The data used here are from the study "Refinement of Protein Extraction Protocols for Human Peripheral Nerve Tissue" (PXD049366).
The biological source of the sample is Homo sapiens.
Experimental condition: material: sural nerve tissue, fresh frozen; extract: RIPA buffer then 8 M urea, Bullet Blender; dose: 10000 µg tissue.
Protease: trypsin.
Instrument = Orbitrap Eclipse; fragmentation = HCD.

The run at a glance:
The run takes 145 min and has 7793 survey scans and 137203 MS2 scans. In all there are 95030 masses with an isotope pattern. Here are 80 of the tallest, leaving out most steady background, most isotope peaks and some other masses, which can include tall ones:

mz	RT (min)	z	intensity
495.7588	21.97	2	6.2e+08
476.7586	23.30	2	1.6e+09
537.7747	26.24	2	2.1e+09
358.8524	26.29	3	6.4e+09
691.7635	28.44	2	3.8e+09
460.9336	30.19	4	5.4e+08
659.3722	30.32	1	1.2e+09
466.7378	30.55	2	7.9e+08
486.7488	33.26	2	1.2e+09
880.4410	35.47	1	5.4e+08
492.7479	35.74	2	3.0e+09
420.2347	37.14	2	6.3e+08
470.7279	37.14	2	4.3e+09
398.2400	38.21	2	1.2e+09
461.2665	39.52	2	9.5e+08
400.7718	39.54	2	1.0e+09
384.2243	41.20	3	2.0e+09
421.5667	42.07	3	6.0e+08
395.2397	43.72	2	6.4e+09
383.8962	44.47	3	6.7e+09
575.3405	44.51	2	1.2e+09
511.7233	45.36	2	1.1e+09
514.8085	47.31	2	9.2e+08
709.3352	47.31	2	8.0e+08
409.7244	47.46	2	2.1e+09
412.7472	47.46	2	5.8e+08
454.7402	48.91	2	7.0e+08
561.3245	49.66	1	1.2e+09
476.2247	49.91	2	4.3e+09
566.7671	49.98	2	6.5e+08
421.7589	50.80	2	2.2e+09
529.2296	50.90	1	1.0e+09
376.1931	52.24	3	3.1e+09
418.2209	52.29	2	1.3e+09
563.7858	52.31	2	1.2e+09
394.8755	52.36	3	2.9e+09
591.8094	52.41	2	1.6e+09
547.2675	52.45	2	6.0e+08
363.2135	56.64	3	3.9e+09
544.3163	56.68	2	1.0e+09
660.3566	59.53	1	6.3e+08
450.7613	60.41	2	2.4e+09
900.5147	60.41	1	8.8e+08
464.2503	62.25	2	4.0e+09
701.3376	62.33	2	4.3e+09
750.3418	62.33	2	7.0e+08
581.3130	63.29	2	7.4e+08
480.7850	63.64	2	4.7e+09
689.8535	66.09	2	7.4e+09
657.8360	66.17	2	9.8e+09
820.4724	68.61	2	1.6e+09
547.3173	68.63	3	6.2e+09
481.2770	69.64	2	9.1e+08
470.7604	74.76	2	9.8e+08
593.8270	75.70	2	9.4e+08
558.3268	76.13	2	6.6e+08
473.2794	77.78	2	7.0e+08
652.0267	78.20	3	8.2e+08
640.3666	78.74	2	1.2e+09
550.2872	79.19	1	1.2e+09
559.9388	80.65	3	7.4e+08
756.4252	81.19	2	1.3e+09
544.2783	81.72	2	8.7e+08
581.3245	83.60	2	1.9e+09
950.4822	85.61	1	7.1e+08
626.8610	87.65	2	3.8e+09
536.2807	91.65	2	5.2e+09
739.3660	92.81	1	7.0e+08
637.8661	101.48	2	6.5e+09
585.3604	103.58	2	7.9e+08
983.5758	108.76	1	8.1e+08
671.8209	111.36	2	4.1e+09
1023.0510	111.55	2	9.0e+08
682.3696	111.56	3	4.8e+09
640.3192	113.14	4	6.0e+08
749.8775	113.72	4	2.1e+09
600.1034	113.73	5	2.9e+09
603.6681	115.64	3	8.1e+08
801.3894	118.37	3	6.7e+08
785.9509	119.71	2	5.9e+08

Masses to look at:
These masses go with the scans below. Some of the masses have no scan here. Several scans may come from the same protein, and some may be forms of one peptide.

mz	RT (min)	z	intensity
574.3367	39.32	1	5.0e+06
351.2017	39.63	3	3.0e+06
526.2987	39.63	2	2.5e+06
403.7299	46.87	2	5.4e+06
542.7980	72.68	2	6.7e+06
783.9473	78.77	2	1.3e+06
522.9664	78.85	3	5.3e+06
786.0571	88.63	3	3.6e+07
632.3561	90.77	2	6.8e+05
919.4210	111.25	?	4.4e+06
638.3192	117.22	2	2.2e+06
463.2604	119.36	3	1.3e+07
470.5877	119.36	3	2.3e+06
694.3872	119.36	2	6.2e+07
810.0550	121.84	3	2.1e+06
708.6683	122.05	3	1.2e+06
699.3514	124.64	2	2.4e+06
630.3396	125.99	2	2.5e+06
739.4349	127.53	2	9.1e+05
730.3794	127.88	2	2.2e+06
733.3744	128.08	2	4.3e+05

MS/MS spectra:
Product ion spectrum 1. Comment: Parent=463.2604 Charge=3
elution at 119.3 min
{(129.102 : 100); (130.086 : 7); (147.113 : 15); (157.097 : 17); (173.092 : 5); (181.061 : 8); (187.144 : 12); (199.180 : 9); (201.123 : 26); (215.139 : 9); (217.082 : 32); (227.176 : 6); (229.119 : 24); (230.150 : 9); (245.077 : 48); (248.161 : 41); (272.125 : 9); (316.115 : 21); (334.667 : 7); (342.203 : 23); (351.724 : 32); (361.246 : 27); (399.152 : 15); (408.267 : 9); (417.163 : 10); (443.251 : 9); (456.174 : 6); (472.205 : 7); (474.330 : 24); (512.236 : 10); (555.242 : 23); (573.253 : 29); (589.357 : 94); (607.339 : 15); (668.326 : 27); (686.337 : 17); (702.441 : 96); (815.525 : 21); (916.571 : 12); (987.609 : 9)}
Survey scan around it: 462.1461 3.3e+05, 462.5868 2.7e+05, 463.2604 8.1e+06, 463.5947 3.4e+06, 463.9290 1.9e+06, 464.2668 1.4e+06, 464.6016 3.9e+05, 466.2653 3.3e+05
Fragment assignments:
ion	m/z
y1	147.113
y2	248.161
y3	361.246
y4	474.330
y5	589.357
y6	702.441
y6²⁺	351.724
y7	815.525
y7²⁺	408.267
y8	916.571
y9	987.609
b2	157.097
b3	272.125
b5	472.205
b6	573.253
b7	686.337
y1-NH3	130.086
y2-H2O	230.150
y11-H2O²⁺	607.339
b6-H2O	555.242
b7-H2O	668.326
a2	129.102
internal AT	173.092
internal TI-CO	187.144
internal II-CO	199.180
internal ID-CO	201.123
internal TI	215.139
internal DE-CO	217.082
internal II	227.176
internal ID	229.119
internal DE	245.077
internal DEA	316.115
internal IID	342.203
internal DEAT	417.163
internal TIID	443.251
Shortlist:
  GVDEATIIDILTK, 99%
From: Annexin A1 (ANXA1, P04083)

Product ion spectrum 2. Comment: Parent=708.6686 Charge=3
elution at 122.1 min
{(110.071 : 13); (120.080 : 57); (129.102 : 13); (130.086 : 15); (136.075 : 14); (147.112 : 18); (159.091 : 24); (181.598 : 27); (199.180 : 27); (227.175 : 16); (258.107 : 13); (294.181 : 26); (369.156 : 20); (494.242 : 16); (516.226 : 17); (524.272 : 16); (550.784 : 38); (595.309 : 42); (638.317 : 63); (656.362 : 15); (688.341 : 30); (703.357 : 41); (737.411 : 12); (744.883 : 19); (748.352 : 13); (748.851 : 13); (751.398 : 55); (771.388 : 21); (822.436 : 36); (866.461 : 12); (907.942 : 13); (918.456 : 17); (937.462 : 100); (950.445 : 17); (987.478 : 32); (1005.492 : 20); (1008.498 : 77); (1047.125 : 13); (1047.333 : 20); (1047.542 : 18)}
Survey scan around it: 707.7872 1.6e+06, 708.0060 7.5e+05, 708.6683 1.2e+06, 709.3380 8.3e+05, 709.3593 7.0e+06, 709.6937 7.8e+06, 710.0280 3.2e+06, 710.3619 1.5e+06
Fragment assignments:
ion	m/z
y1	147.112
y6	737.411
y7	866.461
y12²⁺	748.352
b3	369.156
b4	516.226
y1-H2O	129.102
y1-NH3	130.086
imm(F)	120.080
imm(Y)	136.075
imm(W)	159.091
y12²⁺ 13C	748.851
Shortlist:
  [Gln->pyro-Glu]-QAWFIENEEQEYVQTVK, 90%
From: Annexin A1 (ANXA1, P04083)

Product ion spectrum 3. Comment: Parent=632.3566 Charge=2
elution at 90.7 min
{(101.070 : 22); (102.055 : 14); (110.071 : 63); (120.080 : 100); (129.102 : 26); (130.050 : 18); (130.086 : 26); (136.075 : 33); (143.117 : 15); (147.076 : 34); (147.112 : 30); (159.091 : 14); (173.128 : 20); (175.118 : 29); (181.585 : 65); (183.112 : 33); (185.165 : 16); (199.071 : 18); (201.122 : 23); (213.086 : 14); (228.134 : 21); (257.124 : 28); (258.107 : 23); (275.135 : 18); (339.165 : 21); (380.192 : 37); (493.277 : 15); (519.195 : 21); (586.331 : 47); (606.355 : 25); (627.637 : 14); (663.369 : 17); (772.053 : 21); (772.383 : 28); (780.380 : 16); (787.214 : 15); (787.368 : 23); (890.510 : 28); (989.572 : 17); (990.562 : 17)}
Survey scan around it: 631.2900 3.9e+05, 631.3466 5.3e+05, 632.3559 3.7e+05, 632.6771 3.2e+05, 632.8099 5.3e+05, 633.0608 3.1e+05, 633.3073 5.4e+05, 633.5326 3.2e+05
Fragment assignments:
ion	m/z
y1	147.076
y2	275.135
b3	380.192
b4	493.277
b5	606.355
b6	663.369
b8	890.510
b9	989.572
y1-NH3	130.050
y2-H2O	257.124
y2-NH3	258.107
a1	102.055
imm(Q)	101.070
imm(H)	110.071
Shortlist:
  ELHLLGVQVQQ, 80%
  LEHLLGVQVQQ, 15%
These differ by one swap of neighbours.
From: Spectrin beta chain, erythrocytic (SPTB, P11277), if the peptide is right

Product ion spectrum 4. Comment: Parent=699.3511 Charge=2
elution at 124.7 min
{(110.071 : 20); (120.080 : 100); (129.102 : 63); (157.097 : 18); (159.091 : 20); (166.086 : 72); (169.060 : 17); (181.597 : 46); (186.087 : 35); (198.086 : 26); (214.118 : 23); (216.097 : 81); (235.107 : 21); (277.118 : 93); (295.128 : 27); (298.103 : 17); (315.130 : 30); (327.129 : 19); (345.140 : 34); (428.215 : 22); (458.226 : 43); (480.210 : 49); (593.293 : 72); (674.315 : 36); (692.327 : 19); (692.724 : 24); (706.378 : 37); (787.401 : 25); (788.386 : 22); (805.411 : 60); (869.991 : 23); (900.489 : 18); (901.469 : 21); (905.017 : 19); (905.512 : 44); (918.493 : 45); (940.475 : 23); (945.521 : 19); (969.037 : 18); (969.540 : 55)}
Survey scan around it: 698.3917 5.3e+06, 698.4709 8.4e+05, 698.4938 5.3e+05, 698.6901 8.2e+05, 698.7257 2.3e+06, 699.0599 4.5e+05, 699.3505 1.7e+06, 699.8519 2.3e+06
Fragment assignments:
ion	m/z
y1	166.086
y2	295.128
y4	480.210
y5	593.293
y6	706.378
y8	940.475
b2	216.097
b3	345.140
b4	458.226
b6	692.327
b7	805.411
b8	918.493
y2-H2O	277.118
b2-H2O	198.086
b3-H2O	327.129
b6-H2O	674.315
b7-H2O	787.401
b7-NH3	788.386
b8-H2O	900.489
b8-NH3	901.469
internal GQ	186.087
internal SF	235.107
internal GQE	315.130
internal LGQE	428.215
imm(F)	120.080
Shortlist:
  NTEISFILGQEF, 99%
From: Fatty acid-binding protein, adipocyte (FABP4, P15090)

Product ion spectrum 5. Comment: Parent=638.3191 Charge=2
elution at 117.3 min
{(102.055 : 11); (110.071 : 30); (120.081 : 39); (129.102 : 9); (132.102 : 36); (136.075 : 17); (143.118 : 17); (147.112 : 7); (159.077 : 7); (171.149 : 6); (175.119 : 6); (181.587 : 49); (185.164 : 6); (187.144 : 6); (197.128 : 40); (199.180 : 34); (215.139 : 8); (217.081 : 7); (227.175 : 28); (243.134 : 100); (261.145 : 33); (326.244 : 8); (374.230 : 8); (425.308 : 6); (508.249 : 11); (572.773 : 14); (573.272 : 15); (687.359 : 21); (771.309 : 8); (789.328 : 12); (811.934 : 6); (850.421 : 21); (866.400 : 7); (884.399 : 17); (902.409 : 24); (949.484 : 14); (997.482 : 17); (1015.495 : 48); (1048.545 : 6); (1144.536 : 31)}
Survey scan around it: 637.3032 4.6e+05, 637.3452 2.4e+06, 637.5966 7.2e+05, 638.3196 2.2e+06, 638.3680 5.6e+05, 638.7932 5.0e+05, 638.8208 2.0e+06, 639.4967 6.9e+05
Fragment assignments:
ion	m/z
y1	132.102
y2	261.145
y3	374.230
b8	789.328
b9	902.409
b10	1015.495
b11	1144.536
y2-H2O	243.134
b8-H2O	771.309
b9-H2O	884.399
b10-H2O	997.482
a2	143.118
internal GT	159.077
internal TL-CO	187.144
internal TL-H2O	197.128
internal LI-CO	199.180
internal TL	215.139
internal TD	217.081
internal LI	227.175
imm(E)	102.055
Shortlist:
  GLGTDEDTLIEI, 90%
From: Annexin A1 (ANXA1, P04083)

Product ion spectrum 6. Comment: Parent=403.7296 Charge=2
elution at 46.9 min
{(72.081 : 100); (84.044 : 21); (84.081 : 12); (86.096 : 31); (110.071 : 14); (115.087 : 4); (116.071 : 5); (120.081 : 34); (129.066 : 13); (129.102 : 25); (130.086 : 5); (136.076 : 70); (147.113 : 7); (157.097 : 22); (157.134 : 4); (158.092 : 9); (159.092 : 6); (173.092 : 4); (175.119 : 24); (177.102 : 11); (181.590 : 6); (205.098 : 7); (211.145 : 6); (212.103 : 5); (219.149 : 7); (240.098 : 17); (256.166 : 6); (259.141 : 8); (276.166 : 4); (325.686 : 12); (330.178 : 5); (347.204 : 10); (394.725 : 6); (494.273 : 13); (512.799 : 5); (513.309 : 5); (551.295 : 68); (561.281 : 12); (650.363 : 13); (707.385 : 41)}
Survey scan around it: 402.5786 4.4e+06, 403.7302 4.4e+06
Fragment assignments:
ion	m/z
y1	175.119
y2	276.166
y3	347.204
y4	494.273
y5	551.295
y6	650.363
y6²⁺	325.686
y7	707.385
b2	157.097
b3	256.166
y1-NH3	158.092
y2-NH3	259.141
y3-NH3	330.178
a2	129.102
parent-H2O²⁺	394.725
internal AT	173.092
internal GF-CO	177.102
internal GF	205.098
imm(V)	72.081
imm(F)	120.081
Shortlist:
  VGVGFATR, 99%
From: Fatty acid-binding protein, adipocyte (FABP4, P15090)

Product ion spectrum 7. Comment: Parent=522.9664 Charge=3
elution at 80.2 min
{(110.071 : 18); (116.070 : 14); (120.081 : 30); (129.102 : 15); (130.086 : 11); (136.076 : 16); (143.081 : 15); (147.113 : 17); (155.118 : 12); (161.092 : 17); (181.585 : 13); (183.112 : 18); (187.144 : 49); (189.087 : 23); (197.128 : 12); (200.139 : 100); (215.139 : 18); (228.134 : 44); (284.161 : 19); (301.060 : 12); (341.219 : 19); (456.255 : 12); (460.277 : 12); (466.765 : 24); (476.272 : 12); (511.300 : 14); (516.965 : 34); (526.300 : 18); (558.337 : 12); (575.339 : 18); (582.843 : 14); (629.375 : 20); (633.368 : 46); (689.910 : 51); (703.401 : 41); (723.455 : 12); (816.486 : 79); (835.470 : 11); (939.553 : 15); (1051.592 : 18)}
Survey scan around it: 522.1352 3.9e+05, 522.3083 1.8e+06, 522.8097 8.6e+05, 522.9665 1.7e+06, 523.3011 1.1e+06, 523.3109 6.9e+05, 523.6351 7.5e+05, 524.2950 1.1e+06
Fragment assignments:
ion	m/z
y1	147.113
y4	511.300
y6	723.455
y10	1051.592
y10²⁺	526.300
y11²⁺	582.843
y12²⁺	633.368
y13²⁺	689.910
b2	189.087
y1-H2O	129.102
y1-NH3	130.086
y9-NH3²⁺	460.277
b3-H2O	284.161
a2	161.092
parent-H2O³⁺	516.965
imm(H)	110.071
Shortlist:
  STITLDGGVLVHVQK, 99%
From: Fatty acid-binding protein, adipocyte (FABP4, P15090)
Looks chimeric with: NLLQVDLTK (2+), giving b2 228.134, b3 341.219, y4 476.272, y5 575.339, y6 703.401, y7 816.486

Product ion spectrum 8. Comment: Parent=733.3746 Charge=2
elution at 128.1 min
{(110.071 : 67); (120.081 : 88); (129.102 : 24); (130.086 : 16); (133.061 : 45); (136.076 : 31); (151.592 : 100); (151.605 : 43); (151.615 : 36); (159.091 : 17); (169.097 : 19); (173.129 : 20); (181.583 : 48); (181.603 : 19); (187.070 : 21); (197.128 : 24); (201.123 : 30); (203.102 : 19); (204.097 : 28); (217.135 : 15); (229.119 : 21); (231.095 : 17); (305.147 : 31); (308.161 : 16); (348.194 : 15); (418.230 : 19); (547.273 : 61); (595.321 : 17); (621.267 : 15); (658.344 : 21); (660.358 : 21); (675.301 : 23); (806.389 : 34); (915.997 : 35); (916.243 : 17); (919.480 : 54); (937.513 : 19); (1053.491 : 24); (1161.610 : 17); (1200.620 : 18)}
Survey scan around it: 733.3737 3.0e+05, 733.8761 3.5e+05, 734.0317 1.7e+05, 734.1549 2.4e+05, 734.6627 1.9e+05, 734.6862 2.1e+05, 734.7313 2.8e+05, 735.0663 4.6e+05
Fragment assignments:
ion	m/z
y1	133.061
y2	204.097
y3	305.147
y4	418.230
y5	547.273
y6	660.358
b2	231.095
b7	806.389
b8	919.480
b10	1161.610
y2-NH3	187.070
b6-H2O	675.301
a2	203.102
internal SFL	348.194
imm(F)	120.081
Shortlist:
  TELDSFLIEITAN, 99%
From: 6-phosphogluconate dehydrogenase, decarboxylating (PGD, P52209)

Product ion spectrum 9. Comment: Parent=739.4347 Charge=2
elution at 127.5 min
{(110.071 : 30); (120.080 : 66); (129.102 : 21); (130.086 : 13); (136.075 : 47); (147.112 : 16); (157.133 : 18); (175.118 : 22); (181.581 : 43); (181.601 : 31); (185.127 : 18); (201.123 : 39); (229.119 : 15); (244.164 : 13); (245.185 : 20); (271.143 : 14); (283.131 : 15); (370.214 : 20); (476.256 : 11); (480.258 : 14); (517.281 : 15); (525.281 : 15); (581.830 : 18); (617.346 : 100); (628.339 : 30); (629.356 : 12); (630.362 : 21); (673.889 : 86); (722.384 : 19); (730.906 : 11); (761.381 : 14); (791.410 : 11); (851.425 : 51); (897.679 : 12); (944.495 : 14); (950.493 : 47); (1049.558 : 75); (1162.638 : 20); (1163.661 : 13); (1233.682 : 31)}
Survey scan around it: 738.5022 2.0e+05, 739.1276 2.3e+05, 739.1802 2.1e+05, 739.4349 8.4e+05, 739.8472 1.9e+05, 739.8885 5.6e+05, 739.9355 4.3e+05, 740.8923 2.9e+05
Fragment assignments:
ion	m/z
y2	245.185
b2	185.127
b5	480.258
b7	722.384
b8	851.425
b9	950.493
b10	1049.558
b10²⁺	525.281
b11	1162.638
b11²⁺	581.830
b12	1233.682
b12²⁺	617.346
b13²⁺	673.889
a2	157.133
internal EV-CO	201.123
internal EV	229.119
imm(H)	110.071
Shortlist:
  ALTGHLEEVVLALL, 99%
From: Annexin A1 (ANXA1, P04083)

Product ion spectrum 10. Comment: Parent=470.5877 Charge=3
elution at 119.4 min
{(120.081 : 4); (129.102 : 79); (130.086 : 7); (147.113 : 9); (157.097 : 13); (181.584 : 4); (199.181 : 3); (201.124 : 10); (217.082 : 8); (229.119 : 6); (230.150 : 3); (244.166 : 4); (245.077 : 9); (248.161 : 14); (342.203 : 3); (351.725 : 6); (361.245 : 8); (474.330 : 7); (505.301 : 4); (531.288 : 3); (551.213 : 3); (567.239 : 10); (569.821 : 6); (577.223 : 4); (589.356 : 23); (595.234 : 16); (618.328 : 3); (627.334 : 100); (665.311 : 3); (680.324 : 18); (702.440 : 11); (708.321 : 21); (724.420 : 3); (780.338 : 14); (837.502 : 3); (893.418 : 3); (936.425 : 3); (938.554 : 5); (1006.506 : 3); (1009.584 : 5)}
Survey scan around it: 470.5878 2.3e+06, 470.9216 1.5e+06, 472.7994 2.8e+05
Fragment assignments: no assignments
Shortlist: not identified

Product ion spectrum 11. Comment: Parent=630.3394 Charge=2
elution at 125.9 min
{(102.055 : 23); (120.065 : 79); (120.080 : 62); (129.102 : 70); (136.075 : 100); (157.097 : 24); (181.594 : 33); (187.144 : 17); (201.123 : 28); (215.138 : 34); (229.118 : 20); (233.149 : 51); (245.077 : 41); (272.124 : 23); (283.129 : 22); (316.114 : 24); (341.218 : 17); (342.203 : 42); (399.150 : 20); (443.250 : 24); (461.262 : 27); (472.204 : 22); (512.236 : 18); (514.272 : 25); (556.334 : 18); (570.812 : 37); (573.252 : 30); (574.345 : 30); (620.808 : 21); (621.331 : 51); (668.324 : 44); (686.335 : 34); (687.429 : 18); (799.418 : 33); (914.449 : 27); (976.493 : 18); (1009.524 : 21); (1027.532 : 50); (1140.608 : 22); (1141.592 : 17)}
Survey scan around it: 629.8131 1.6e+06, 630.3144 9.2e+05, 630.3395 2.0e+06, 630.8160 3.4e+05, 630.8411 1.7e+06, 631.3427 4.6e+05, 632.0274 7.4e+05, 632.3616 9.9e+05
Compared with scan 1, this peptide measures about 128.10 Da lighter. Recurring here: that scan's b2, b3, b5, b6 and b7. Moved by the same mass: scan 1's y2 to 120.065 (y1 here), y3 to 233.149 (y2 here), y5 to 461.262 (y4 here), y6 to 574.345 (y5 here), y7 to 687.429 (y6 here).
Fragment assignments:
ion	m/z
y1	120.065
y2	233.149
y4	461.262
y5	574.345
y6	687.429
b2	157.097
b3	272.124
b5	472.204
b6	573.252
b7	686.335
b8	799.418
b9	914.449
b10	1027.532
b11	1140.608
y1-H2O	102.055
y2-H2O	215.138
y4-H2O	443.250
y5-H2O	556.334
b7-H2O	668.324
b10-H2O	1009.524
a2	129.102
parent-H2O²⁺	621.331
internal ID-CO	201.123
internal ID	229.118
internal DE	245.077
internal DEA	316.114
internal IID	342.203
Shortlist:
  GVDEATIIDILT, 99%
From: Annexin A1 (ANXA1, P04083)

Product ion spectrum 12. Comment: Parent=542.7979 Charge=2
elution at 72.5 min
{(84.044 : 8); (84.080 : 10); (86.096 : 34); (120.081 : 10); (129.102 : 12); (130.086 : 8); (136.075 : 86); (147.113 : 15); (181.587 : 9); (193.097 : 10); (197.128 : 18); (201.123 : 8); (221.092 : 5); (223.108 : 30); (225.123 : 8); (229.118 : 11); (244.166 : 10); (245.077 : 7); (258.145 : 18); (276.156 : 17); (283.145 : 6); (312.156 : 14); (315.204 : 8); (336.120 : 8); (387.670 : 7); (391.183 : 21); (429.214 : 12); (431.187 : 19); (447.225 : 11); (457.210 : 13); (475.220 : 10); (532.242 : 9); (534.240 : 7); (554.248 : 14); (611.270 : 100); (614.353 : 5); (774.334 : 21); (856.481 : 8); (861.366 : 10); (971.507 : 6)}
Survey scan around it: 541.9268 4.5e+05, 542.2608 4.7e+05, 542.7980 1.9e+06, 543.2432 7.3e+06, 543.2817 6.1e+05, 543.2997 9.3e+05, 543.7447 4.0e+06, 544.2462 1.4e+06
Fragment assignments:
ion	m/z
y1	147.113
y2	244.166
y3	315.204
y6	614.353
y8	856.481
y9	971.507
b2	229.118
y1-H2O	129.102
y1-NH3	130.086
a2	201.123
imm(E-H2O)	84.044
imm(K-NH3)	84.080
imm(L/I)	86.096
Shortlist:
  IDELDAIAPK, 95%
From: Transitional endoplasmic reticulum ATPase (VCP, P55072)

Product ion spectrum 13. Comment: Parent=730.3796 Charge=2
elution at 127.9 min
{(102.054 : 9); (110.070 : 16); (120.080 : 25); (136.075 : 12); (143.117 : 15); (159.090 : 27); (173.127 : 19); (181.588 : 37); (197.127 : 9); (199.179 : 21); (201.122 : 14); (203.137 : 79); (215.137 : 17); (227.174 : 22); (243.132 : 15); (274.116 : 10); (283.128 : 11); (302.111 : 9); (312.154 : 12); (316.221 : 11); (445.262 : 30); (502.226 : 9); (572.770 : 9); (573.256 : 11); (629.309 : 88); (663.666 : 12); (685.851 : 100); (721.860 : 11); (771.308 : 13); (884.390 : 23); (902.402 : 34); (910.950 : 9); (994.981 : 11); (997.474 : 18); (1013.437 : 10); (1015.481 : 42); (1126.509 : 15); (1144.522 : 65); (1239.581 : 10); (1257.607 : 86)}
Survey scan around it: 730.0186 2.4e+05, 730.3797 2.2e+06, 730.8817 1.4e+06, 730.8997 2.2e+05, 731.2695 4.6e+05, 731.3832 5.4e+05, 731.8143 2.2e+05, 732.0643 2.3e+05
Relative to scan 5, this peptide measures about 184.12 Da heavier. Recurring here: that scan's b9, b10 and b11. Shifted by that mass: scan 5's y1 to 316.221 (y3 here), y2 to 445.262 (y4 here).
Fragment assignments:
ion	m/z
y2	203.137
y3	316.221
y4	445.262
b6	573.256
b9	902.402
b10	1015.481
b11	1144.522
b12	1257.607
b8-H2O	771.308
b9-H2O	884.390
b10-H2O	997.474
b11-H2O	1126.509
b12-H2O	1239.581
a2	143.117
parent-NH3²⁺	721.860
internal TL-H2O	197.127
internal LI-CO	199.179
internal TL	215.137
internal LI	227.174
internal IE	243.132
imm(E)	102.054
Shortlist:
  GLGTDEDTLIEILA, 90%
From: Annexin A1 (ANXA1, P04083)

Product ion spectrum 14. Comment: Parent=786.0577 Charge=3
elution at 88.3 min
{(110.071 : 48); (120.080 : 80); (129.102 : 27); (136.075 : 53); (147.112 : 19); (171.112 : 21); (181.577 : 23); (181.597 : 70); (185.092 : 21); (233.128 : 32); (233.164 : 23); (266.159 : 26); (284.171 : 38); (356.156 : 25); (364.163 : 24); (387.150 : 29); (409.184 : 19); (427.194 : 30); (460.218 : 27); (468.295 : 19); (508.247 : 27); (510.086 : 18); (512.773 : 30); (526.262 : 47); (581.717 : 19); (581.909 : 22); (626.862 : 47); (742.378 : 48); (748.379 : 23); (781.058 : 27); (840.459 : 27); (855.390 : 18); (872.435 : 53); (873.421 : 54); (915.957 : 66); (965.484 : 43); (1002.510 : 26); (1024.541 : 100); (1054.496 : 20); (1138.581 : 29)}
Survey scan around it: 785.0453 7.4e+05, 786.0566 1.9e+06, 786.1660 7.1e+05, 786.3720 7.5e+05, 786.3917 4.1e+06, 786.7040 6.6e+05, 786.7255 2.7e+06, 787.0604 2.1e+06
Fragment assignments:
ion	m/z
y1	147.112
y2	284.171
y4	468.295
y8	840.459
y10	1024.541
y10²⁺	512.773
y11	1138.581
y14²⁺	742.378
y16²⁺	872.435
y17²⁺	915.957
y18²⁺	965.484
b5	356.156
b6	427.194
b7	526.262
b10	873.421
y1-H2O	129.102
y2-H2O	266.159
b6-H2O	409.184
b7-H2O	508.247
b10-H2O	855.390
internal AV	171.112
internal SP	185.092
internal PSSD	387.150
internal PTFN	460.218
imm(H)	110.071
imm(F)	120.080
imm(Y)	136.075
Shortlist:
  GGPGSAVSPYPTFNPSSDVAALHK, 90%
From: Annexin A1 (ANXA1, P04083)

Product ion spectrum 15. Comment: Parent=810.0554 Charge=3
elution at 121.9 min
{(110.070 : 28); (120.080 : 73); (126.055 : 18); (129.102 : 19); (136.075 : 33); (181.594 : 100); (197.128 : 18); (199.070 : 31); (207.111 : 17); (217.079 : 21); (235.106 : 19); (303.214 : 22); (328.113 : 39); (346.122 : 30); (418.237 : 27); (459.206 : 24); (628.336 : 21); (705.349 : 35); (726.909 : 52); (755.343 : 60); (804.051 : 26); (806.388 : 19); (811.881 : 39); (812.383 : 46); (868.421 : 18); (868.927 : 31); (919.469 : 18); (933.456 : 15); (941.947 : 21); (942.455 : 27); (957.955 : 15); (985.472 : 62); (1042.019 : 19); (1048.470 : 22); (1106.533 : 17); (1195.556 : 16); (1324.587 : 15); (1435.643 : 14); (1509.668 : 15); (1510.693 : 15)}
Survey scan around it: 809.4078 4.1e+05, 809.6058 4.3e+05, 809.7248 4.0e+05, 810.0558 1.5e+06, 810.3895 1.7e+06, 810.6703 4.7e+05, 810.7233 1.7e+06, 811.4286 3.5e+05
Fragment assignments:
ion	m/z
y2	303.214
y3	418.237
y6	705.349
y8	933.456
y9	1048.470
y10	1195.556
y11	1324.587
y13	1509.668
y13²⁺	755.343
y14²⁺	811.881
y15²⁺	868.421
y16²⁺	941.947
y17²⁺	985.472
y18²⁺	1042.019
y19²⁺	1106.533
b2	217.079
b3	346.122
b4	459.206
b7	806.388
b8	919.469
y1-H2O	129.102
b2-H2O	199.070
b3-H2O	328.113
parent-H2O³⁺	804.051
internal SF-CO	207.111
internal SF	235.106
imm(F)	120.080
y14²⁺ 13C	812.383
y15²⁺ 13C	868.927
y16²⁺ 13C	942.455
Shortlist:
  N[Deamidated]TEISFILGQEFDEVTADDRK, 98%
From: Fatty acid-binding protein, adipocyte (FABP4, P15090)

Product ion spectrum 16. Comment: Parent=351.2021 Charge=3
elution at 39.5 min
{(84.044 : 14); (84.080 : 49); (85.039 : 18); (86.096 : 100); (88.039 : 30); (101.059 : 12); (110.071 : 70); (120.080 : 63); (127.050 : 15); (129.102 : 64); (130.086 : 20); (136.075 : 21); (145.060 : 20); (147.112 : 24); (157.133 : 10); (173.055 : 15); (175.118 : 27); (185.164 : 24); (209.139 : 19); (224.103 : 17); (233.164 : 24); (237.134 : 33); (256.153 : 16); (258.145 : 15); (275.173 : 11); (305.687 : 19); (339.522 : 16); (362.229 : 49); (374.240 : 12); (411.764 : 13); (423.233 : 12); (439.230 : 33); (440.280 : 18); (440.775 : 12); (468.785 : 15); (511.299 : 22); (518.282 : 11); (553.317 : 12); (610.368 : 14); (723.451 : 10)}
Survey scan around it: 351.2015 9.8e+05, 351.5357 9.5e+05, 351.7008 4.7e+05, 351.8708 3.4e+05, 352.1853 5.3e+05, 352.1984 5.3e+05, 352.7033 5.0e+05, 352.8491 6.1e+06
Relative to scan 7, the neutral mass is about 515.29 Da lighter. Recurring here: that scan's y1, y4 and y6.
Fragment assignments:
ion	m/z
y1	147.112
y2	275.173
y3	374.240
y4	511.299
y4²⁺	256.153
y5	610.368
y5²⁺	305.687
y6	723.451
y6²⁺	362.229
y7²⁺	411.764
y9²⁺	468.785
b2	173.055
y1-H2O	129.102
y1-NH3	130.086
y2-NH3	258.145
a1	88.039
a2	145.060
internal VH-CO	209.139
internal VH	237.134
imm(Q-NH3)	84.044
imm(K-NH3)	84.080
imm(L/I)	86.096
imm(H)	110.071
Shortlist:
  DGGVLVHVQK, 99%
From: Fatty acid-binding protein, adipocyte (FABP4, P15090)

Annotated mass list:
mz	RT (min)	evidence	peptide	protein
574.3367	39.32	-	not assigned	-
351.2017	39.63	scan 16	DGGVLVHVQK	FABP4
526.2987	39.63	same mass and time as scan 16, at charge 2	DGGVLVHVQK	FABP4
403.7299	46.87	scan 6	VGVGFATR	FABP4
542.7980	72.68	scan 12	IDELDAIAPK	VCP
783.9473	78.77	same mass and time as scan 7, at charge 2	STITLDGGVLVHVQK	FABP4
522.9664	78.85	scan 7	STITLDGGVLVHVQK	FABP4
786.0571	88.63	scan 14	GGPGSAVSPYPTFNPSSDVAALHK	ANXA1
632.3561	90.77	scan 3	ELHLLGVQVQQ (uncertain)	SPTB, if the peptide is right
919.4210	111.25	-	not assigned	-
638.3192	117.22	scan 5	GLGTDEDTLIEI	ANXA1
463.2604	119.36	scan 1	GVDEATIIDILTK	ANXA1
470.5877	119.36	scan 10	not assigned	-
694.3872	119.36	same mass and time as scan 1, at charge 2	GVDEATIIDILTK	ANXA1
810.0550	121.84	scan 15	N[Deamidated]TEISFILGQEFDEVTADDRK	FABP4
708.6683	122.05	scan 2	[Gln->pyro-Glu]-QAWFIENEEQEYVQTVK	ANXA1
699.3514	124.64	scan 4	NTEISFILGQEF	FABP4
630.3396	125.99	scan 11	GVDEATIIDILT	ANXA1
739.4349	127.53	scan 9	ALTGHLEEVVLALL	ANXA1
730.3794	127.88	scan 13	GLGTDEDTLIEILA	ANXA1
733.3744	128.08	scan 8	TELDSFLIEITAN	PGD

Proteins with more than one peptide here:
- Scans 1, 2, 5, 9, 11, 13 and 14: 7 peptides of Annexin A1 (ANXA1, P04083). These scans cover residues 10-26, 30-53, 59-71, 99-112 and 129-142 of its 346 residues.
- Scans 4, 6, 7, 15 and 16: 5 peptides of Fatty acid-binding protein, adipocyte (FABP4, P15090). These scans cover residues 24-31, 60-80 and 83-97 of its 132 residues.